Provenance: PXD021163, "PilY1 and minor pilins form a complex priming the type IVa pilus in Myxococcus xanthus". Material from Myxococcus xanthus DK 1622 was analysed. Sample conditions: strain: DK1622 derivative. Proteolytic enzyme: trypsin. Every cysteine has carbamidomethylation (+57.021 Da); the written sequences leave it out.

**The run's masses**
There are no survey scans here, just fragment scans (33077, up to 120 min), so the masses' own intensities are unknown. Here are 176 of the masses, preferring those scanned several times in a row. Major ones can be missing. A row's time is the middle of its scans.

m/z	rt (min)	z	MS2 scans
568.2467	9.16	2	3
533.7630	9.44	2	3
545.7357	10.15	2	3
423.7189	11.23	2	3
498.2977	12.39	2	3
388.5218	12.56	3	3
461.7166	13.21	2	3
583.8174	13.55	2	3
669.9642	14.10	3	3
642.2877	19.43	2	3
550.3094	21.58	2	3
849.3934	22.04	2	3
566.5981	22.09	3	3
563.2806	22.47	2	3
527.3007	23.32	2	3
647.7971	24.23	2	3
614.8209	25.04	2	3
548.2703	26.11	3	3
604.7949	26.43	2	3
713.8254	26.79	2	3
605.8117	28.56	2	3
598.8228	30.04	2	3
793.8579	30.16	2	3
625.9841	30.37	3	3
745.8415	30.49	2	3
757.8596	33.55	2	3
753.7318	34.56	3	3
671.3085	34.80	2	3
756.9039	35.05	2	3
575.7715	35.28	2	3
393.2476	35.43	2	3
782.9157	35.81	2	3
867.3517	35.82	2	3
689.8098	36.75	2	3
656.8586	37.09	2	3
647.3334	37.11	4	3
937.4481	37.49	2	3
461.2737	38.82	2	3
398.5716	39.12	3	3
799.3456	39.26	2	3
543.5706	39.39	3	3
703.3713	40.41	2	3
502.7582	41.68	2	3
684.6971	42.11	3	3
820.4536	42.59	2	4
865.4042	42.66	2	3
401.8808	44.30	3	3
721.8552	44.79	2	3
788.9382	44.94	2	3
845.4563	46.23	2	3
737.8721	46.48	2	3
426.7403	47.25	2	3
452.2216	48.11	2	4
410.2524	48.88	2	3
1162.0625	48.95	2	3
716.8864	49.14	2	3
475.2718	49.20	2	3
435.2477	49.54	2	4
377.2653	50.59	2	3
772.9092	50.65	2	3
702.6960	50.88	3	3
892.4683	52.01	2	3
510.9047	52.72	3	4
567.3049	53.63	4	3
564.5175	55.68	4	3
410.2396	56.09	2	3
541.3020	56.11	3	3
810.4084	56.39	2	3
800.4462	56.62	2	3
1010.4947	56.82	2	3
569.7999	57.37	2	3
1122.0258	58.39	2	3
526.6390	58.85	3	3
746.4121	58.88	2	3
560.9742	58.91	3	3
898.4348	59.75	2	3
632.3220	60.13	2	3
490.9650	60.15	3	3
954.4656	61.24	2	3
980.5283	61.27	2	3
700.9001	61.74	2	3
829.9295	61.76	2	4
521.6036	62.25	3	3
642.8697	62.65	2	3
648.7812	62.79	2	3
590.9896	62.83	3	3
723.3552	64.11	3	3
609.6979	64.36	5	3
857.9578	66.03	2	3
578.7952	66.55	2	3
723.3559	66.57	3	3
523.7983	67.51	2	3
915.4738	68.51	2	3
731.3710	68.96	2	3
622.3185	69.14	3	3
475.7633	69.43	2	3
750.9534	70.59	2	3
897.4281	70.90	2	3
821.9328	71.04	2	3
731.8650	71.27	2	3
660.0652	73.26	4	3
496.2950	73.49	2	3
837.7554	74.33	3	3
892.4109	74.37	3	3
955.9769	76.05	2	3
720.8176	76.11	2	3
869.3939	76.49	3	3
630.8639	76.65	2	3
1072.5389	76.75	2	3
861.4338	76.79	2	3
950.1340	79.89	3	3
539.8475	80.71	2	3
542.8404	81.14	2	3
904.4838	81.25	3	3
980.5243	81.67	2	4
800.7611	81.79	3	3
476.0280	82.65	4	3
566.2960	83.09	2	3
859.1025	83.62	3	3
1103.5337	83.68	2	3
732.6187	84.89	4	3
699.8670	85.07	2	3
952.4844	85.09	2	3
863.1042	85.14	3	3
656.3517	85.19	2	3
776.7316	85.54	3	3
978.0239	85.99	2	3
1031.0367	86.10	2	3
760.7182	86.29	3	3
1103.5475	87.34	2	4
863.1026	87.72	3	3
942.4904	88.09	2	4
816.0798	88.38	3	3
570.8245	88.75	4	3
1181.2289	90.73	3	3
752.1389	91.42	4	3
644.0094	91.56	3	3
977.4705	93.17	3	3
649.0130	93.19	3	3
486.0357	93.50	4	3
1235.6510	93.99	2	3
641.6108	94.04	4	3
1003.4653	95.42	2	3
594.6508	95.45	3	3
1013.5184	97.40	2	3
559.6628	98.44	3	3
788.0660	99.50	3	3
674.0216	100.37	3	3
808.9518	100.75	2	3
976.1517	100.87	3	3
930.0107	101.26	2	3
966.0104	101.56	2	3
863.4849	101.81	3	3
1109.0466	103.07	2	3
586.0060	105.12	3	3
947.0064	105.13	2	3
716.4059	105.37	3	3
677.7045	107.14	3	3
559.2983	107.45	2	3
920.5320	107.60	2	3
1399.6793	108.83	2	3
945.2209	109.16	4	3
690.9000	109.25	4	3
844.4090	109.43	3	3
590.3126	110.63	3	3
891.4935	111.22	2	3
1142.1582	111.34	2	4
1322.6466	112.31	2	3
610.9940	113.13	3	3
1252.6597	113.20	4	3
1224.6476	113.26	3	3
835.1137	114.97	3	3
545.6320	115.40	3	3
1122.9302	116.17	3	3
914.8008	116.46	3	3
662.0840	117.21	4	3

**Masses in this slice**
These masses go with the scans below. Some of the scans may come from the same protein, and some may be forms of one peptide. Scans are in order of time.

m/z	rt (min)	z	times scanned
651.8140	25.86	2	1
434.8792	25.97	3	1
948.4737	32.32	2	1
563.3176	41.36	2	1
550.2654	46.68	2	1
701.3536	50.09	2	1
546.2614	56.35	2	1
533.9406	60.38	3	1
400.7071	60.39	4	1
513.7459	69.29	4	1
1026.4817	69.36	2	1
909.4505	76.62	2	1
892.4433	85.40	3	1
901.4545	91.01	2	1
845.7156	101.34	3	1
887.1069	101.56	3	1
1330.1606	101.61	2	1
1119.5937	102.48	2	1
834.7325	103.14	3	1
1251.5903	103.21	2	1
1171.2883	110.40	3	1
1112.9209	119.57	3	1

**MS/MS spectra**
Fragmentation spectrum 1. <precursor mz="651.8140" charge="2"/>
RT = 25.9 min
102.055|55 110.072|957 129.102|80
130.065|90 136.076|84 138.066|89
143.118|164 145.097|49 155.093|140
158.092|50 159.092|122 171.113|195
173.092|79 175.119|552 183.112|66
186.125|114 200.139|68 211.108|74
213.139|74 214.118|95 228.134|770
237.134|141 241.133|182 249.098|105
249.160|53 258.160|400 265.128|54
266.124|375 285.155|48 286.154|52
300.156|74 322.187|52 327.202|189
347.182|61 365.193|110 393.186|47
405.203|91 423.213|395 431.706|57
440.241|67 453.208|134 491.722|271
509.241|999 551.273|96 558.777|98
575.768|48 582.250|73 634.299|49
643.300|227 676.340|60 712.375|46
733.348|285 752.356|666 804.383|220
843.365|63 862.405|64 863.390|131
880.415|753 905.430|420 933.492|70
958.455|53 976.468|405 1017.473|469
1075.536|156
Best hit: WVHQVAEYDR (prob. 99%)
Source protein: L-lysine 2,3-aminomutase (MXAN_4699, Q1D3A8)
Peak identities: 509.241 is y8++; 110.072 is imm. H; 880.415 is y7; 752.356 is y6; 175.119 is y1; 1017.473 is y8; 258.160 is a2; 423.213 is b3; 266.124 is int(HQ); 643.300 is precursor-NH3++; 171.113 is int(VA); 143.118 is int(VA-CO); 237.134 is int(VH); 453.208 is y3; 863.390 is y7-NH3; 159.092 is imm. W; 365.193 is int(VHQ); 558.777 is y9++; 551.273 is b4; 405.203 is b3-H2O; 136.076 is imm. Y; 300.156 is int(VAE); 582.250 is y4; 862.405 is y7-H2O; 431.706 is y7-H2O++; 102.055 is imm. E; 286.154 is b2; 158.092 is y1-NH3
Looks chimeric with: INVATAGTEEAAR [z=2] - 228.134 is b2; 327.202 is b3; 733.348 is y7; 804.383 is y8; 905.430 is y9; 976.468 is y10; 1075.536 is y11

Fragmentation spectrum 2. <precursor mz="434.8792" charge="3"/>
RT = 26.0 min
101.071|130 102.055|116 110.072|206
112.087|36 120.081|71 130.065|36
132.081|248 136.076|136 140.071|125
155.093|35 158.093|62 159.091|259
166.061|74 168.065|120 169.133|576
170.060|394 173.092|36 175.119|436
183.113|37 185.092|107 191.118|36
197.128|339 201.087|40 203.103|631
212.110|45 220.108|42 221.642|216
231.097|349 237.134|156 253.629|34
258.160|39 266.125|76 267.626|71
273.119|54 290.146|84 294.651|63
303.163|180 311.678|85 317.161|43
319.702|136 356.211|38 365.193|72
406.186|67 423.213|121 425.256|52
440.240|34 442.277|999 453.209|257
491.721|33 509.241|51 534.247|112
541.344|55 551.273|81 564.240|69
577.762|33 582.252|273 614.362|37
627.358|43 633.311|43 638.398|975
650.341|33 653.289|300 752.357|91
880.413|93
The same neutral mass as scan 1, in a different charge state and at about the same time. Recurring here: that scan's b3, b4, y1, y3, y4, y6, y7 and y8++.
Best hit: WVHQVAEYDR (prob. 99%)
Source protein: L-lysine 2,3-aminomutase (MXAN_4699, Q1D3A8)
Peak identities: 203.103 is b3-H2O++; 175.119 is y1; 653.289 is y5; 582.252 is y4; 159.091 is imm. W; 453.209 is y3; 110.072 is imm. H; 136.076 is imm. Y; 101.071 is imm. Q; 423.213 is b3; 102.055 is imm. E; 534.247 is b4-NH3; 880.413 is y7; 752.357 is y6; 290.146 is y2; 551.273 is b4; 365.193 is int(VHQ); 267.626 is b4-NH3++; 564.240 is y4-H2O; 158.093 is y1-NH3; 273.119 is y2-NH3; 509.241 is y8++; 212.110 is b3++; 633.311 is b5-NH3; 317.161 is b5-NH3++; 258.160 is a2; 112.087 is imm. R-NH3; 650.341 is b5

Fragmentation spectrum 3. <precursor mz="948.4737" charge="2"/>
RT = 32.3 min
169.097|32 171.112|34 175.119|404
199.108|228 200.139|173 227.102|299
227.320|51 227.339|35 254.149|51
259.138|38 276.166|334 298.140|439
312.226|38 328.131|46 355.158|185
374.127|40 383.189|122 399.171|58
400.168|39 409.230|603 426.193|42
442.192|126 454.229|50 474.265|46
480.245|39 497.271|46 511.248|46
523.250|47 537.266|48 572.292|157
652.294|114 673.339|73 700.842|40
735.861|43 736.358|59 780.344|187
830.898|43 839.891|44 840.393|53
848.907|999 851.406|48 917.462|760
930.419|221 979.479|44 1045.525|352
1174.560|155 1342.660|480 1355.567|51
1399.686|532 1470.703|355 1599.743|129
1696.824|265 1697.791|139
Best hit: AKPEAGPAEQPFTYPHR (prob. 99%)
Source protein: L-lysine 2,3-aminomutase (MXAN_4699, Q1D3A8)
Peak identities: 848.907 is y15++; 917.462 is y7; 409.230 is y3; 1399.686 is y12; 1342.660 is y11; 298.140 is int(PEA); 175.119 is y1; 1470.703 is y13; 1045.525 is y8; 227.102 is int(PE); 1696.824 is y15; 199.108 is int(PE-CO); 355.158 is int(EQP); 200.139 is b2; 572.292 is y4; 1174.560 is y9; 1599.743 is y14; 673.339 is y5; 736.358 is y13++ iso1; 840.393 is y15-NH3++; 537.266 is b6-NH3; 523.250 is int(PAEQP); 497.271 is b5; 839.891 is y15-H2O++; 979.479 is b10; 735.861 is y13++; 480.245 is b5-NH3; 169.097 is int(PA)

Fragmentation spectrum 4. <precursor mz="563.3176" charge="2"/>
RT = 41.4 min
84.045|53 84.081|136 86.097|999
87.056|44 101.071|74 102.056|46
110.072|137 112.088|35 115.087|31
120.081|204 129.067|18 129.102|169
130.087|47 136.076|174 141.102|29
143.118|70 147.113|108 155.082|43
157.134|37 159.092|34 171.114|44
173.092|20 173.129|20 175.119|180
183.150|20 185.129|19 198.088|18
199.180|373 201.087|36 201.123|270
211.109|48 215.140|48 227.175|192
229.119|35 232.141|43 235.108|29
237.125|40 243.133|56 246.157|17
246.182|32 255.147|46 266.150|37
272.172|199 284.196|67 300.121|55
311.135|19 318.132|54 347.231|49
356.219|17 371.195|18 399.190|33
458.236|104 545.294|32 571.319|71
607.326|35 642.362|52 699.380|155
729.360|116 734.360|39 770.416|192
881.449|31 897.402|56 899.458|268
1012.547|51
Best hit: ILEAGALGEPR (prob. 99%)
Source protein: GNAT family N-acetyltransferase (BHS09_06865, A0AAE6FX41)
Peak identities: 86.097 is imm. L/I; 199.180 is a2; 899.458 is y9; 272.172 is y2; 227.175 is b2; 770.416 is y8; 175.119 is y1; 699.380 is y7; 458.236 is y4; 101.071 is int(AG-CO); 571.319 is y5; 143.118 is int(LG-CO); 243.133 is int(LE); 84.045 is imm. E-H2O; 642.362 is y6; 1012.547 is y10; 215.140 is int(LE-CO); 102.056 is imm. E; 255.147 is y2-NH3; 171.114 is int(LG); 157.134 is int(AL-CO); 201.087 is int(EA); 112.088 is imm. R-NH3; 881.449 is y9-H2O; 173.092 is int(EA-CO); 185.129 is int(AL); 371.195 is int(LEAG); 129.067 is int(AG); 356.219 is b3

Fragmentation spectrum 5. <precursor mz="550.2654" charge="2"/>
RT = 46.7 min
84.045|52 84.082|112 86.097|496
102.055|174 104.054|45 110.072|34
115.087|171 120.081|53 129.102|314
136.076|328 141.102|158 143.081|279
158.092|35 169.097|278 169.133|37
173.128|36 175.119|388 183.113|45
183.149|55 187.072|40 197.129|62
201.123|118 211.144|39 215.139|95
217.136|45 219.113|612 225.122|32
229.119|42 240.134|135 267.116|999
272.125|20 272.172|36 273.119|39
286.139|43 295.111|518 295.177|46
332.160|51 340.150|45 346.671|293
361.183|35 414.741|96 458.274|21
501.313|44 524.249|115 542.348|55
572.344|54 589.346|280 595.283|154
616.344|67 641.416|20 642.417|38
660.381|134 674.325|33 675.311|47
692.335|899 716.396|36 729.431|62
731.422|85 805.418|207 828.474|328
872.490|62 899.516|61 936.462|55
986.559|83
Best hit: YMLPAYADR (prob. 99%)
Source protein: L-lysine 2,3-aminomutase (MXAN_4699, Q1D3A8)
Peak identities: 267.116 is a2; 692.335 is y6; 295.111 is b2; 86.097 is imm. L/I; 175.119 is y1; 136.076 is imm. Y; 346.671 is y6++; 169.097 is int(PA); 805.418 is y7; 141.102 is int(PA-CO); 595.283 is y5; 524.249 is y4; 936.462 is y8; 183.149 is int(LP-CO); 332.160 is int(PAY); 675.311 is y6-NH3; 104.054 is imm. M; 187.072 is int(AD); 211.144 is int(LP); 273.119 is y2-NH3; 361.183 is y3; 158.092 is y1-NH3; 674.325 is y6-H2O

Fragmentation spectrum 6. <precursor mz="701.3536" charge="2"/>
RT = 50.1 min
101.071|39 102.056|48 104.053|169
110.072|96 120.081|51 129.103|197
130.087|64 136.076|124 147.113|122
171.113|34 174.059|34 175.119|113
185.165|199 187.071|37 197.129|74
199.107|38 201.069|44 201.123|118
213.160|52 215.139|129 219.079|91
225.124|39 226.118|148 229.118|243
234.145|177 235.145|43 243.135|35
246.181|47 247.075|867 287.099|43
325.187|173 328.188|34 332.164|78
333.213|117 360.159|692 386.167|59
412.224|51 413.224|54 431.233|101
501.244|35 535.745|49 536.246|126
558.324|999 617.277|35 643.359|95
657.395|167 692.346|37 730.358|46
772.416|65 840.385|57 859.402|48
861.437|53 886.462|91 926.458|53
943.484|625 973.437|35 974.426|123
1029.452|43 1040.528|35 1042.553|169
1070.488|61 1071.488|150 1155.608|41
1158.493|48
Best hit: MDLVGNDVPQVSK (prob. 99%)
Source protein: L-lysine 2,3-aminomutase (MXAN_4699, Q1D3A8)
Peak identities: 558.324 is y5; 247.075 is b2; 360.159 is b3; 943.484 is y9; 229.118 is int(DL); 185.165 is int(LV-CO); 129.103 is y1-H2O; 234.145 is y2; 325.187 is int(VPQ); 1042.553 is y10; 104.053 is imm. M; 657.395 is y6; 226.118 is int(PQ); 147.113 is y1; 201.123 is int(DL-CO); 333.213 is y3; 886.462 is y8; 219.079 is a2; 332.164 is a3; 197.129 is int(VP); 772.416 is y7; 130.087 is y1-NH3; 386.167 is int(VGND); 926.458 is y9-NH3; 213.160 is int(LV); 287.099 is int(GND); 101.071 is imm. Q; 692.346 is precursor-H2O++; 328.188 is int(DLV)

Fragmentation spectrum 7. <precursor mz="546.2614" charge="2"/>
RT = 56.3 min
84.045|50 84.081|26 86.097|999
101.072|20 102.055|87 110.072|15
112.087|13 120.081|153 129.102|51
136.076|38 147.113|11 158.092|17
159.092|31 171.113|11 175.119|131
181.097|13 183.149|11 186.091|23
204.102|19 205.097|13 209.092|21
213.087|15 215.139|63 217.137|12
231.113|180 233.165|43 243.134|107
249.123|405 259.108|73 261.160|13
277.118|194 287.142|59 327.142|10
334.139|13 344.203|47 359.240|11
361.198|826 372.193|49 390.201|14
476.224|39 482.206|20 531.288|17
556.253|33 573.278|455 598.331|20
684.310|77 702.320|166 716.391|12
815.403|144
Best hit: EFIEPDWR (prob. 99%)
Source protein: L-lysine 2,3-aminomutase (MXAN_4699, Q1D3A8)
Peak identities: 86.097 is imm. L/I; 361.198 is y2; 573.278 is y4; 249.123 is a2; 277.118 is b2; 702.320 is y5; 120.081 is imm. F; 815.403 is y6; 175.119 is y1; 243.134 is int(IE); 102.055 is a1; 684.310 is y5-H2O; 259.108 is b2-H2O; 215.139 is int(IE-CO); 287.142 is y4++; 84.045 is imm. E-H2O; 372.193 is b3-H2O; 233.165 is int(FI-CO); 476.224 is y3; 556.253 is y4-NH3; 159.092 is imm. W; 158.092 is y1-NH3; 213.087 is int(PD); 390.201 is b3; 261.160 is int(FI); 112.087 is imm. R-NH3

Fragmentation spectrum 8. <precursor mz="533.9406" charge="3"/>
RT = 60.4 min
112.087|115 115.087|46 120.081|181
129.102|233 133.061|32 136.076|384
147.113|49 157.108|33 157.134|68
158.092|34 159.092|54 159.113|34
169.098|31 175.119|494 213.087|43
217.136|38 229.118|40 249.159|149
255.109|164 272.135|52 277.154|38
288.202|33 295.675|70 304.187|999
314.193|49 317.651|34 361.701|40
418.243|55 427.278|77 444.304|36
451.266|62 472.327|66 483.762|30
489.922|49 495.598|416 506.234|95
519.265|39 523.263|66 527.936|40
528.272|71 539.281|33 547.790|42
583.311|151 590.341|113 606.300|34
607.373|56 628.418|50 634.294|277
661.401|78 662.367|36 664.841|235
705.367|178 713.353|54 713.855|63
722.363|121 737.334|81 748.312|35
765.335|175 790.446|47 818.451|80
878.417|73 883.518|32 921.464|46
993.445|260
Best hit: DRYAQMLDYLRR (prob. 99%)
Source protein: L-lysine 2,3-aminomutase (MXAN_4699, Q1D3A8)
Peak identities: 304.187 is y4++; 175.119 is y1; 495.598 is y11+++; 136.076 is imm. Y; 634.294 is b5; 993.445 is b8; 664.841 is y10++; 705.367 is y5-NH3; 765.335 is b6; 255.109 is b2-NH3; 583.311 is y9++; 249.159 is int(YL-CO); 112.087 is imm. R-NH3; 590.341 is y4-NH3; 506.234 is b4; 818.451 is y6-NH3; 427.278 is y3-NH3; 878.417 is b7; 528.272 is precursor-H2O+++ iso1; 295.675 is y4-NH3++; 713.855 is b11++ iso1; 607.373 is y4; 418.243 is y6++; 713.353 is b11++; 272.135 is b2; 314.193 is y2-NH3; 547.790 is y8++; 361.701 is y5++; 229.118 is int(LD); 527.936 is precursor-H2O+++; 519.265 is int(RYAQ); 277.154 is int(YL); 444.304 is y3; 748.312 is b6-NH3; 158.092 is y1-NH3; 606.300 is a5; 317.651 is b5++; 539.281 is y8-NH3++; 157.108 is y1-H2O; 483.762 is y7++

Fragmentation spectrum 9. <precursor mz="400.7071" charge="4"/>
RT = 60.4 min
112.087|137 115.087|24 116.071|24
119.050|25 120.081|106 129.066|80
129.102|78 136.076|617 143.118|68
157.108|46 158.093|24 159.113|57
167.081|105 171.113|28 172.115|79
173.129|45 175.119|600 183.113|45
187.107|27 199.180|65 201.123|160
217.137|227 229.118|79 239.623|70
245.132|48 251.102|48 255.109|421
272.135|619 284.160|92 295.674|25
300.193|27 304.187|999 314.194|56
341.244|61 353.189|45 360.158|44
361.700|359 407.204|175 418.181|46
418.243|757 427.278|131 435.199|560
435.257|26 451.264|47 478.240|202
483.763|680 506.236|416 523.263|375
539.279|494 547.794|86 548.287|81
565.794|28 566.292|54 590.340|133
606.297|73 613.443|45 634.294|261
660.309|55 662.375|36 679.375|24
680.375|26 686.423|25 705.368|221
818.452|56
The same neutral mass as scan 8, in a different charge state and at about the same time. The peaks in common include scan 8's b4, b5, y1, y4++, y5++, y6++, y7++ and y8++.
Best hit: DRYAQMLDYLRR (prob. 99%)
Source protein: L-lysine 2,3-aminomutase (MXAN_4699, Q1D3A8)
Peak identities: 304.187 is y4++; 418.243 is y6++; 483.763 is y7++; 272.135 is b2; 136.076 is imm. Y; 175.119 is y1; 435.199 is b3; 539.279 is y8-NH3++; 255.109 is b2-NH3; 506.236 is b4; 361.700 is y5++; 634.294 is b5; 217.137 is int(ML-CO); 705.368 is y5-NH3; 478.240 is a4; 407.204 is a3; 201.123 is int(LD-CO); 112.087 is imm. R-NH3; 590.340 is y4-NH3; 427.278 is y3-NH3; 547.794 is y8++; 229.118 is int(LD); 606.297 is a5; 314.194 is y2-NH3; 818.452 is y6-NH3; 245.132 is int(ML); 157.108 is y1-H2O; 353.189 is y5-NH3++; 360.158 is int(MLD); 295.674 is y4-NH3++; 158.093 is y1-NH3

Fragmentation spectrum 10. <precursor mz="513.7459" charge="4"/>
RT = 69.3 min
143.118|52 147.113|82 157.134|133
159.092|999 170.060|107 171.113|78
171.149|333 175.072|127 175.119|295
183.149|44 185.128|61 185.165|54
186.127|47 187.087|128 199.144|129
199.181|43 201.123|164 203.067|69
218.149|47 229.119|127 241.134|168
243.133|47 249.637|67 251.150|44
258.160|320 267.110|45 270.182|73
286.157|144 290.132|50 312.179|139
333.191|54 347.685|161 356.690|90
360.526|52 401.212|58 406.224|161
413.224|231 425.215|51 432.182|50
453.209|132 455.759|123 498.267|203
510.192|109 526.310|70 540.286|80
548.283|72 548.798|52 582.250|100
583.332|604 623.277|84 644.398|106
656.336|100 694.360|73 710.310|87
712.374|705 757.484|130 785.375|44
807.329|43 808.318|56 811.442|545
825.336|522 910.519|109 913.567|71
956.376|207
Best hit: DSLHEQDMWVVEGLTHR (prob. 99%)
Source protein: L-lysine 2,3-aminomutase (MXAN_4699, Q1D3A8)
Peak identities: 159.092 is imm. W; 712.374 is y6; 583.332 is y5; 811.442 is y7; 825.336 is b7; 171.149 is int(VV-CO); 258.160 is int(WV-CO); 175.119 is y1; 413.224 is y3; 956.376 is b8; 201.123 is int(SL); 347.685 is y6-H2O++; 406.224 is y7++; 286.157 is int(WV); 312.179 is y2; 453.209 is b4; 199.144 is int(VV); 175.072 is a2; 229.119 is int(VE); 455.759 is y8++; 910.519 is y8; 510.192 is int(HEQD); 582.250 is b5; 356.690 is y6++; 710.310 is b6; 540.286 is y9-NH3++; 171.113 is int(GL); 694.360 is y6-H2O; 526.310 is y4; 203.067 is b2; 808.318 is b7-NH3; 143.118 is int(GL-CO); 548.798 is y9++; 425.215 is a4; 267.110 is int(HE); 251.150 is int(LH); 807.329 is b7-H2O

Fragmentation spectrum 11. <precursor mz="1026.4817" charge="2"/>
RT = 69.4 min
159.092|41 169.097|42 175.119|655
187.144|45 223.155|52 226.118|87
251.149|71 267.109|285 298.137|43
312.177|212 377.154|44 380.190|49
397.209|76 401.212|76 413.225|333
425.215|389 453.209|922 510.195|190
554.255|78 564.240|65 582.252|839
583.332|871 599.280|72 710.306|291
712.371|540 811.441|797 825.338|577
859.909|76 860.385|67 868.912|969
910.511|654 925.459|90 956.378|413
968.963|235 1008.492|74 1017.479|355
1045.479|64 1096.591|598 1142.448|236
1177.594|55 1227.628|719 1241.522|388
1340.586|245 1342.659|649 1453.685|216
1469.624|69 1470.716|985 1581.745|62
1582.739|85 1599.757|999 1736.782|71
Same neutral mass as scan 10, at another charge and at about the same time. Recurring here: that scan's b8, y1, y2, y3, y5, y6, y7 and y8.
Best hit: DSLHEQDMWVVEGLTHR (prob. 99%)
Source protein: L-lysine 2,3-aminomutase (MXAN_4699, Q1D3A8)
Peak identities: 1599.757 is y13; 1470.716 is y12; 868.912 is y14++; 453.209 is b4; 583.332 is y5; 582.252 is b5; 811.441 is y7; 1227.628 is y10; 175.119 is y1; 910.511 is y8; 1342.659 is y11; 1096.591 is y9; 825.338 is b7; 712.371 is y6; 956.378 is b8; 425.215 is a4; 1241.522 is b10; 1017.479 is precursor-H2O++; 413.225 is y3; 710.306 is b6; 267.109 is int(HE); 1340.586 is b11; 1142.448 is b9; 968.963 is y16++; 1453.685 is y12-NH3; 312.177 is y2; 510.195 is int(HEQD); 925.459 is y15++; 1582.739 is y13-NH3; 554.255 is a5; 859.909 is y14-H2O++; 251.149 is int(LH); 1469.624 is b12; 564.240 is b5-H2O; 1581.745 is y13-H2O; 223.155 is int(LH-CO); 380.190 is int(LHE); 298.137 is b3-H2O; 159.092 is imm. W

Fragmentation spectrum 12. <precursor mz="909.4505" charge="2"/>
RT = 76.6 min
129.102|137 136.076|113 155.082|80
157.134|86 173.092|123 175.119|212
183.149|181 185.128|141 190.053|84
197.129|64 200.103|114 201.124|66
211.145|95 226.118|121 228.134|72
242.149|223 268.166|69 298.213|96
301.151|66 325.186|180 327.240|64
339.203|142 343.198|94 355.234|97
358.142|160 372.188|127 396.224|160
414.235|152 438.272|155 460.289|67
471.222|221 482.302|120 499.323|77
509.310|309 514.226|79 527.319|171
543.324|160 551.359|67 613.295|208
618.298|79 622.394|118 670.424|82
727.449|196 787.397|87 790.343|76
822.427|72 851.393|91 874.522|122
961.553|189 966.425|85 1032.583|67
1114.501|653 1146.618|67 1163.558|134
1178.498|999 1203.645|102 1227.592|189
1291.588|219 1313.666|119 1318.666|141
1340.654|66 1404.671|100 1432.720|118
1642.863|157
Best hit: ATLGALLPDDLAESM[+15.9949]ER (prob. 99%)
Source protein: L-lysine 2,3-aminomutase (MXAN_4699, Q1D3A8)
Peak identities: 1178.498 is y10; 1114.501 is y10-CH4SO; 509.310 is b6-H2O; 242.149 is int(LGA); 1291.588 is y11; 175.119 is y1; 1227.592 is y11-CH4SO; 325.186 is b4-H2O; 527.319 is b6; 396.224 is b5-H2O; 414.235 is b5; 173.092 is b2; 622.394 is b7-H2O; 1404.671 is y12; 355.234 is int(LGAL); 298.213 is int(ALL); 343.198 is b4; 851.393 is y7; 787.397 is y7-CH4SO; 966.425 is y8; 155.082 is b2-H2O; 499.323 is a6; 268.166 is b3-H2O

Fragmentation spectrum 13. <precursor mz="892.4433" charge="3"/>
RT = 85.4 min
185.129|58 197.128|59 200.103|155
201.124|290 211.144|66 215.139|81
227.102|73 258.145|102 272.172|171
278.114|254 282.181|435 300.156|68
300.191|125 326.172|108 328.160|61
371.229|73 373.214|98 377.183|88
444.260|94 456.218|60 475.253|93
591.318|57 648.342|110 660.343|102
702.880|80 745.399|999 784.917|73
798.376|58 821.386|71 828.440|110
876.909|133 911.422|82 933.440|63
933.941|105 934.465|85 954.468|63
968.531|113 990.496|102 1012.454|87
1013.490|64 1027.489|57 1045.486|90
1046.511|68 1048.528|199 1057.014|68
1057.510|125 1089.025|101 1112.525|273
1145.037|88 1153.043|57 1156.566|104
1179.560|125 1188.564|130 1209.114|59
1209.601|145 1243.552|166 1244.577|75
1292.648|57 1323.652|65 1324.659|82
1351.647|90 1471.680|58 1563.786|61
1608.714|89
Best hit: LSVAQAQQLQHDIMGYM[+15.9949]PGFATPR (prob. 99%)
Source protein: L-lysine 2,3-aminomutase (MXAN_4699, Q1D3A8)
Peak identities: 745.399 is y7; 282.181 is b3-H2O; 201.124 is b2; 1112.525 is y10; 272.172 is y2; 1243.552 is y11; 200.103 is int(AQ); 1188.564 is y21++; 1057.510 is y19-CH4SO++ iso1; 300.191 is b3; 1179.560 is y21-H2O++; 828.440 is y8-CH4SO; 648.342 is y6; 1156.566 is y21-CH4SO++; 258.145 is int(SVA); 660.343 is b12++; 1089.025 is y19++; 373.214 is y3; 444.260 is y4; 1608.714 is y14; 377.183 is int(GFAT); 371.229 is b4; 1057.014 is y19-CH4SO++; 328.160 is int(QAQ); 1563.786 is b14; 456.218 is int(QAQQ); 1471.680 is y13; 591.318 is y5; 1153.043 is y20++; 1292.648 is y12-CH4SO

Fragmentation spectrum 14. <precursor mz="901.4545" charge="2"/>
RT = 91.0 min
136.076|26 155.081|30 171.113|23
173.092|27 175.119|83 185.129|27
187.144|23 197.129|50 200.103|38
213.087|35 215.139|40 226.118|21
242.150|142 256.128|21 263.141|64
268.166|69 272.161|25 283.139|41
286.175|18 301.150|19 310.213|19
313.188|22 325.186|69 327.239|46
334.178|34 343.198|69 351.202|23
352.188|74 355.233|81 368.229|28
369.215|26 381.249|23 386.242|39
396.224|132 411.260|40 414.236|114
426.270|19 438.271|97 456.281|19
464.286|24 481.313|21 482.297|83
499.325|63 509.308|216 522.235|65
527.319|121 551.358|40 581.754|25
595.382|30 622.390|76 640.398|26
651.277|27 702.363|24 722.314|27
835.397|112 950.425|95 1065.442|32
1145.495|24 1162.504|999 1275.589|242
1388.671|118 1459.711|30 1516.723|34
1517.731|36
Against scan 12, the neutral mass is about 15.99 Da lighter. The peaks in common include scan 12's b2, b4, b5, b6 and y1. Shifted by that mass: scan 12's y7 to 835.397, y8 to 950.425, y10 to 1162.504, y11 to 1275.589, y12 to 1388.671.
Best hit: ATLGALLPDDLAESMER (prob. 99%)
Source protein: L-lysine 2,3-aminomutase (MXAN_4699, Q1D3A8)
Peak identities: 1162.504 is y10; 1275.589 is y11; 509.308 is b6-H2O; 242.150 is int(LGA); 396.224 is b5-H2O; 527.319 is b6; 1388.671 is y12; 414.236 is b5; 835.397 is y7; 950.425 is y8; 175.119 is y1; 355.233 is int(LGAL); 622.390 is b7-H2O; 343.198 is b4; 325.186 is b4-H2O; 268.166 is b3-H2O; 522.235 is y4; 499.325 is a6; 197.129 is int(TL-H2O); 215.139 is int(TL); 386.242 is a5; 1517.731 is y14 iso1; 213.087 is int(PD); 1516.723 is y14; 1065.442 is y9; 155.081 is b2-H2O; 1459.711 is y13; 722.314 is y6; 651.277 is y5; 185.129 is int(AL); 173.092 is b2; 640.398 is b7; 581.754 is y10++; 272.161 is int(TLG); 171.113 is int(LG); 187.144 is int(TL-CO); 286.175 is b3

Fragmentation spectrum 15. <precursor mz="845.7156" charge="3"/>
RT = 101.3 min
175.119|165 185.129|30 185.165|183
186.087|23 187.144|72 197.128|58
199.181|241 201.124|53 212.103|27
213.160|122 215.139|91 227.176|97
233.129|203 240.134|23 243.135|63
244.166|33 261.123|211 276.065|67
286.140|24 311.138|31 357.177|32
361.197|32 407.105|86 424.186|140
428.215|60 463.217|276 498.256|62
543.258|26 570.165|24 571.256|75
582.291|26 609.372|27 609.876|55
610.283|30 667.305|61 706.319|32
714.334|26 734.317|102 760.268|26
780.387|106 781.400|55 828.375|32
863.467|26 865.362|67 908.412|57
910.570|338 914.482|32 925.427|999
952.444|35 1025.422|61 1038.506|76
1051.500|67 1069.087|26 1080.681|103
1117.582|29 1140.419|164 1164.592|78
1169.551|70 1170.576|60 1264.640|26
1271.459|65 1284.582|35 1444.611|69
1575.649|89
Best hit: ILPYYFYMCDMIPNSEHWR (prob. 99%)
Source protein: L-lysine 2,3-aminomutase (MXAN_4699, Q1D3A8)
Peak identities: 925.427 is y7; 463.217 is y7++; 199.181 is a2; 261.123 is int(PY); 233.129 is int(PY-CO); 175.119 is y1; 424.186 is int(PYY); 734.317 is int(PYYFY); 227.176 is b2; 1575.649 is y12; 407.105 is int(MCD); 1038.506 is y8; 571.256 is int(PYYF); 1169.551 is y9; 1444.611 is y11; 865.362 is int(PYYFYM); 276.065 is int(CD); 498.256 is y3; 1284.582 is y10; 361.197 is y2; 828.375 is y6; 311.138 is int(YF); 212.103 is int(PN); 714.334 is y5; 570.165 is int(YMCD)

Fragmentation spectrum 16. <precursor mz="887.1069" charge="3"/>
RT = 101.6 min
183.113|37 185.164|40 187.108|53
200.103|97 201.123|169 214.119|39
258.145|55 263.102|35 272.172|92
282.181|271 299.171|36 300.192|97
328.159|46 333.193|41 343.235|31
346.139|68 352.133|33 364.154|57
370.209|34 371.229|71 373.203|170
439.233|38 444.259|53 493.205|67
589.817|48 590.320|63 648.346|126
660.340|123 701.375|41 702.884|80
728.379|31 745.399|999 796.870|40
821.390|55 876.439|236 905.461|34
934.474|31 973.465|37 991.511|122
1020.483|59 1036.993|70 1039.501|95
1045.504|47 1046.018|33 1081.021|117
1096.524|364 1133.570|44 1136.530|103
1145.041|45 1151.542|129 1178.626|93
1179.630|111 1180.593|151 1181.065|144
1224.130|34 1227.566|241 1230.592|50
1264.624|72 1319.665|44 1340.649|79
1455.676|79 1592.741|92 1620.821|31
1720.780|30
Compared with scan 13, this peptide measures about 16.01 Da lighter. Recurring here: scan 13's b2, b3, b4, b12++, y2, y4, y6 and y7. Shifted by that mass, divided by the ion's charge: that scan's y10 to 1096.524, y11 to 1227.566, y13 to 1455.676, y19++ to 1081.021, y20++ to 1145.041.
Best hit: LSVAQAQQLQHDIMGYMPGFATPR (prob. 99%)
Source protein: L-lysine 2,3-aminomutase (MXAN_4699, Q1D3A8)
Peak identities: 745.399 is y7; 1096.524 is y10; 282.181 is b3-H2O; 1227.566 is y11; 876.439 is y8; 373.203 is y7++; 201.123 is b2; 648.346 is y6; 660.340 is b12++; 1081.021 is y19++; 1136.530 is y20-NH3++; 300.192 is b3; 200.103 is int(AQ); 1039.501 is y9; 1592.741 is y14; 272.172 is y2; 1455.676 is y13; 1340.649 is y12; 1264.624 is y23-H2O++; 371.229 is b4; 1036.993 is y18-NH3++; 258.145 is int(SVA); 187.108 is int(SV); 444.259 is y4; 1045.504 is y18++; 328.159 is int(QAQ); 1145.041 is y20++; 1319.665 is b12; 796.870 is y14++; 214.119 is y4-NH3++; 183.113 is b2-H2O; 299.171 is int(VAQ); 370.209 is int(QQL); 352.133 is int(MGY); 343.235 is a4; 728.379 is y7-NH3; 1620.821 is b15; 1720.780 is y15

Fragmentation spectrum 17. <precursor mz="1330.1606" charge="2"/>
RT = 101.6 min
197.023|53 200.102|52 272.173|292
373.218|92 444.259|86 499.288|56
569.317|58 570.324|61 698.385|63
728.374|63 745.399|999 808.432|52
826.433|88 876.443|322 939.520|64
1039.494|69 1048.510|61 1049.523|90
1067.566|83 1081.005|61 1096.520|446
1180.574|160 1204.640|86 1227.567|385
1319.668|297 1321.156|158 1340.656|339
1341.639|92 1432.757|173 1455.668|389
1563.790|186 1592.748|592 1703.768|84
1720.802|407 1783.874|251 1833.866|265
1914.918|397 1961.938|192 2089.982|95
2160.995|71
Same neutral mass as scan 16, in a different charge state and at about the same time. Recurring here: scan 16's y9, y10, y11, y12, y13, y14, y15 and y19++.
Best hit: LSVAQAQQLQHDIMGYMPGFATPR (prob. 99%)
Source protein: L-lysine 2,3-aminomutase (MXAN_4699, Q1D3A8)
Peak identities: 745.399 is y7; 1592.748 is y14; 1096.520 is y10; 1720.802 is y15; 1914.918 is b17; 1455.668 is y13; 1227.567 is y11; 1340.656 is y12; 876.443 is y8; 1319.668 is b12; 272.173 is y2; 1833.866 is y16; 1783.874 is b16; 1961.938 is y17; 1563.790 is b14; 1432.757 is b13; 1180.574 is y21++; 1321.156 is precursor-H2O++; 2089.982 is y18; 373.218 is y3; 826.433 is b8; 444.259 is y4; 1204.640 is b11; 1703.768 is y15-NH3; 1067.566 is b10; 2160.995 is y19; 1039.494 is y9; 939.520 is b9; 698.385 is b7; 728.374 is y7-NH3; 1081.005 is y19++; 570.324 is b6; 499.288 is b5; 200.102 is int(AQ); 808.432 is b8-H2O

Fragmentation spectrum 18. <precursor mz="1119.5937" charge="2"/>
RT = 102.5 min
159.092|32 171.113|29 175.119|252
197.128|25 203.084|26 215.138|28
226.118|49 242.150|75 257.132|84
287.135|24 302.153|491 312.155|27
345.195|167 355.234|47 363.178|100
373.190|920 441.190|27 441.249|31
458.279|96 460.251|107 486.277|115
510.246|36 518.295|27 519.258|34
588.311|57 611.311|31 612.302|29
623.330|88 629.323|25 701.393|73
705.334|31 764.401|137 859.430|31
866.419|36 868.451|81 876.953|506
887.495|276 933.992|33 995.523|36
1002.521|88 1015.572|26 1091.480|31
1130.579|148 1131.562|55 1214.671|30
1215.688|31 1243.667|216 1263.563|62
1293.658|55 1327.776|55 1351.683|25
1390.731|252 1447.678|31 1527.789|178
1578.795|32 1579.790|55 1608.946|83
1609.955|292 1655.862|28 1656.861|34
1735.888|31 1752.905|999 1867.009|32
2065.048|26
Best hit: GLMAIPQHFLQDSVLQGLDR (prob. 99%)
Source protein: L-lysine 2,3-aminomutase (MXAN_4699, Q1D3A8)
Peak identities: 1752.905 is y15; 373.190 is b4; 876.953 is y15++; 302.153 is b3; 887.495 is y8; 1390.731 is y12; 175.119 is y1; 1243.667 is y11; 1527.789 is y13; 345.195 is a4; 1130.579 is y10; 764.401 is y13++; 486.277 is b5; 460.251 is y4; 363.178 is int(PQH); 458.279 is a5; 623.330 is int(PQHFL); 1002.521 is y9; 868.451 is y15-NH3++; 242.150 is int(LQ); 701.393 is y6; 588.311 is y5; 226.118 is int(PQ); 510.246 is int(PQHF); 995.523 is b9; 1656.861 is y14 iso1; 1735.888 is y15-NH3; 171.113 is b2; 1655.862 is y14; 203.084 is int(MA); 1351.683 is b12

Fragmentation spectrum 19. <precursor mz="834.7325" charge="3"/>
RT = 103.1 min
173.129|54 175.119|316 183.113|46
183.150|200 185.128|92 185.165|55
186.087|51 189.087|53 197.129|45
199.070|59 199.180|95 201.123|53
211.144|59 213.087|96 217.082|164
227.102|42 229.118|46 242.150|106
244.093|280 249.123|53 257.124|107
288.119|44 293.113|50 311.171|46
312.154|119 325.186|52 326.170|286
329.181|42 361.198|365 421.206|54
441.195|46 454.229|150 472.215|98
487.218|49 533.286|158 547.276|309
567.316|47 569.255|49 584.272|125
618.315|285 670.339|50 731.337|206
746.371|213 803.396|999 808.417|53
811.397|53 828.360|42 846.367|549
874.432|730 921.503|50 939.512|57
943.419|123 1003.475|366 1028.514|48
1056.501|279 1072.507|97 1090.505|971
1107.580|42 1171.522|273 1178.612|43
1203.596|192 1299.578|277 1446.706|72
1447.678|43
Best hit: KYEYFDPIDQLSEAGQAWWR (prob. 99%)
Source protein: L-lysine 2,3-aminomutase (MXAN_4699, Q1D3A8)
Peak identities: 803.396 is y6; 1090.505 is y9; 874.432 is y7; 846.367 is b6; 1003.475 is y8; 361.198 is y2; 175.119 is y1; 547.276 is y3; 326.170 is int(DPI); 618.315 is y4; 244.093 is int(DQ); 1056.501 is b8; 1299.578 is b10; 1171.522 is b9; 746.371 is y5; 731.337 is b5; 183.150 is int(PI-CO); 1203.596 is y10; 217.082 is int(SE); 454.229 is int(PIDQ); 584.272 is b4; 943.419 is b7; 257.124 is int(AGQ); 242.150 is int(QL); 472.215 is b7++; 1072.507 is y9-H2O; 213.087 is int(DP); 199.070 is int(SE-H2O); 211.144 is int(PI); 173.129 is int(LS-CO); 421.206 is b3; 201.123 is int(LS); 189.087 is int(SE-CO); 186.087 is int(GQ); 293.113 is int(YE); 1028.514 is a8; 567.316 is int(PIDQL); 183.113 is int(LS-H2O); 441.195 is int(DPID); 229.118 is int(ID); 311.171 is int(QLS-H2O); 288.119 is int(SEA); 329.181 is int(QLS); 828.360 is b6-H2O

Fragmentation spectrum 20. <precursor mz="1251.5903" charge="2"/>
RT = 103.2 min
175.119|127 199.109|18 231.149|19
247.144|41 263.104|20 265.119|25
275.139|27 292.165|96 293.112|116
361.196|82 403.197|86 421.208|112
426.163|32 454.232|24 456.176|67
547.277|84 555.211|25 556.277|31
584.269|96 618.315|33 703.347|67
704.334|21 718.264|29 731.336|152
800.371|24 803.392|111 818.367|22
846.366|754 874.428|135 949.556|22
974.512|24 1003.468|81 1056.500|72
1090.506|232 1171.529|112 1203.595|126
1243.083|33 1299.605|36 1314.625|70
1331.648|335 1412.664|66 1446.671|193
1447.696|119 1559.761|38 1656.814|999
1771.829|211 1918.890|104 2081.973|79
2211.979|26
Same neutral mass as scan 19, in a different charge state and at about the same time. The peaks in common include that scan's y2, y3, y4, y6, y7, y8, y9 and y10.
Best hit: KYEYFDPIDQLSEAGQAWWR (prob. 99%)
Source protein: L-lysine 2,3-aminomutase (MXAN_4699, Q1D3A8)
Peak identities: 1656.814 is y14; 846.366 is b6; 1331.648 is y11; 1090.506 is y9; 1771.829 is y15; 1446.671 is y12; 731.336 is b5; 874.428 is y7; 175.119 is y1; 1203.595 is y10; 293.112 is int(YE); 421.208 is b3; 1171.529 is b9; 803.392 is y6; 1918.890 is y16; 292.165 is b2; 584.269 is b4; 403.197 is b3-H2O; 547.277 is y3; 361.196 is y2; 1003.468 is y8; 2081.973 is y17; 1056.500 is b8; 1314.625 is y11-NH3; 456.176 is int(YEY); 703.347 is a5; 1412.664 is b11; 1559.761 is y13; 1299.605 is b10; 1243.083 is precursor-NH3++; 618.315 is y4; 426.163 is int(YFD); 556.277 is a4; 275.139 is b2-NH3; 265.119 is int(YE-CO); 555.211 is int(EYFD); 454.232 is int(PIDQ); 818.367 is a6; 263.104 is int(FD)

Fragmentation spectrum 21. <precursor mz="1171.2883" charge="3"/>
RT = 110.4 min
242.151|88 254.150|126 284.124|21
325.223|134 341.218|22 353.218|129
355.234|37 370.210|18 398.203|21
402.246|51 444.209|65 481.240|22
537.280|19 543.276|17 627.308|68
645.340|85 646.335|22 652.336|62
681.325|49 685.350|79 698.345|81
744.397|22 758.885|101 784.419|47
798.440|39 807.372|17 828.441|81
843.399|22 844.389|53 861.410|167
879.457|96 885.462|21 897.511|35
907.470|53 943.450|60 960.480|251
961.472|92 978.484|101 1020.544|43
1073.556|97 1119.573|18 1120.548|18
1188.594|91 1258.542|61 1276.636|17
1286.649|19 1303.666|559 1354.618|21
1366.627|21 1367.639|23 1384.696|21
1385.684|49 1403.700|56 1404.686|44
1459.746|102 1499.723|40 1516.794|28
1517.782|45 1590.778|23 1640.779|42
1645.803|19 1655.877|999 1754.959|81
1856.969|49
Best hit: PVSNTQAYVLDSQLQLVPVGVPGELYVGGEGLGR (prob. 90%)
Peak identities: 1655.877 is y17; 1303.666 is y13; 960.480 is b9; 861.410 is b8; 353.218 is int(VPVG); 254.150 is int(PVG); 1459.746 is y15; 1073.556 is b10; 1188.594 is b11; 242.151 is int(QL); 645.340 is y7; 1754.959 is y18; 828.441 is y17++; 698.345 is b7; 627.308 is b6; 444.209 is int(LDSQ); 652.336 is y13++; 943.450 is b9-NH3; 1403.700 is b13; 844.389 is b8-NH3; 907.470 is y9; 402.246 is y4; 1856.969 is b17; 681.325 is b7-NH3; 1385.684 is b13-H2O; 1020.544 is y10; 1499.723 is b14-NH3; 355.234 is int(LQL); 744.397 is y8; 481.240 is b5-H2O; 341.218 is int(QLV); 843.399 is b8-H2O; 1384.696 is y14-H2O; 398.203 is b4; 284.124 is int(PGE); 1286.649 is y13-NH3; 370.210 is a4

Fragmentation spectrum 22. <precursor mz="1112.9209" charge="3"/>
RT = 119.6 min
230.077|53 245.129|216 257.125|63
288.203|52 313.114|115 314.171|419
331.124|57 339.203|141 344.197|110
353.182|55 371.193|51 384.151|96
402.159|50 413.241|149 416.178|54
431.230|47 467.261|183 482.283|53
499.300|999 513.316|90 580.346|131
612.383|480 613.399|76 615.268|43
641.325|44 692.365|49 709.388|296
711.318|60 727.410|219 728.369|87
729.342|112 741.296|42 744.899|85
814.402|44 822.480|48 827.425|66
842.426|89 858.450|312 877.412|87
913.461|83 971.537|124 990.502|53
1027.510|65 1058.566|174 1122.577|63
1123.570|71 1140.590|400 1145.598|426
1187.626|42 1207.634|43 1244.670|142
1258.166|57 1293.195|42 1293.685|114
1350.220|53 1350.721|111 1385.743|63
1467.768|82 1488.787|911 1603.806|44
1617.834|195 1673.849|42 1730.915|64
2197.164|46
Best hit: DVVVSGGDIANLPIQQLEPFVSSLMDIPNIR (prob. 99%)
Source protein: L-lysine 2,3-aminomutase (MXAN_4699, Q1D3A8)
Peak identities: 499.300 is y4; 1488.787 is y13; 612.383 is y5; 1145.598 is y10; 314.171 is b3; 1140.590 is b12; 858.450 is y7; 709.388 is int(PIQQLE); 727.410 is y6; 245.129 is int(PF); 1617.834 is y14; 467.261 is int(PIQQ); 1058.566 is y9; 413.241 is b4; 1244.670 is y11; 339.203 is int(PIQ); 580.346 is int(PIQQL); 971.537 is y8; 729.342 is b8; 1350.721 is b14; 344.197 is int(PFV); 842.426 is b9; 744.899 is y13++; 913.461 is b10; 1123.570 is b12-NH3; 1027.510 is b11; 1730.915 is y15; 257.125 is int(QQ); 1122.577 is b12-H2O; 353.182 is int(QLE-H2O); 230.077 is int(GGD); 288.203 is y2; 371.193 is int(QLE); 431.230 is int(PFVS); 2197.164 is y19

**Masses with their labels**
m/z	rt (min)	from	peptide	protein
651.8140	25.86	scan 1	WVHQVAEYDR	L-lysine 2,3-aminomutase (Q1D3A8)
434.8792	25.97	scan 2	WVHQVAEYDR	L-lysine 2,3-aminomutase (Q1D3A8)
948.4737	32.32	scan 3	AKPEAGPAEQPFTYPHR	L-lysine 2,3-aminomutase (Q1D3A8)
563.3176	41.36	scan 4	ILEAGALGEPR	GNAT family N-acetyltransferase (A0AAE6FX41)
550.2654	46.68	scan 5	YMLPAYADR	L-lysine 2,3-aminomutase (Q1D3A8)
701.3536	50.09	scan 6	MDLVGNDVPQVSK	L-lysine 2,3-aminomutase (Q1D3A8)
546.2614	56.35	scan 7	EFIEPDWR	L-lysine 2,3-aminomutase (Q1D3A8)
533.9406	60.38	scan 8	DRYAQMLDYLRR	L-lysine 2,3-aminomutase (Q1D3A8)
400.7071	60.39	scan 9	DRYAQMLDYLRR	L-lysine 2,3-aminomutase (Q1D3A8)
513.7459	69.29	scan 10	DSLHEQDMWVVEGLTHR	L-lysine 2,3-aminomutase (Q1D3A8)
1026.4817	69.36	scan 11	DSLHEQDMWVVEGLTHR	L-lysine 2,3-aminomutase (Q1D3A8)
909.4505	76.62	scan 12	ATLGALLPDDLAESM[+15.9949]ER	L-lysine 2,3-aminomutase (Q1D3A8)
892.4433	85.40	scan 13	LSVAQAQQLQHDIMGYM[+15.9949]PGFATPR	L-lysine 2,3-aminomutase (Q1D3A8)
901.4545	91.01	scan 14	ATLGALLPDDLAESMER	L-lysine 2,3-aminomutase (Q1D3A8)
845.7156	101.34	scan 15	ILPYYFYMCDMIPNSEHWR	L-lysine 2,3-aminomutase (Q1D3A8)
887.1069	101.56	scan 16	LSVAQAQQLQHDIMGYMPGFATPR	L-lysine 2,3-aminomutase (Q1D3A8)
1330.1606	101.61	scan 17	LSVAQAQQLQHDIMGYMPGFATPR	L-lysine 2,3-aminomutase (Q1D3A8)
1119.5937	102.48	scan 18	GLMAIPQHFLQDSVLQGLDR	L-lysine 2,3-aminomutase (Q1D3A8)
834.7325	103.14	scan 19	KYEYFDPIDQLSEAGQAWWR	L-lysine 2,3-aminomutase (Q1D3A8)
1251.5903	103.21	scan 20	KYEYFDPIDQLSEAGQAWWR	L-lysine 2,3-aminomutase (Q1D3A8)
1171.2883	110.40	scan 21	PVSNTQAYVLDSQLQLVPVGVPGELYVGGEGLGR	-
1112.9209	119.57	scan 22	DVVVSGGDIANLPIQQLEPFVSSLMDIPNIR	L-lysine 2,3-aminomutase (Q1D3A8)

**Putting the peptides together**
- Scans 1, 2, 3, 5, 6, 7, 8, 9, 10, 11, 12, 13, 14, 15, 16, 17, 18, 19, 20 and 22: 13 peptides of L-lysine 2,3-aminomutase (MXAN_4699, Q1D3A8). These scans cover residues 8-24, 26-33, 65-81, 114-122, 135-151, 174-186, 195-206, 212-242, 250-269, 342-384, 396-405 and 431-450 of its 456 residues.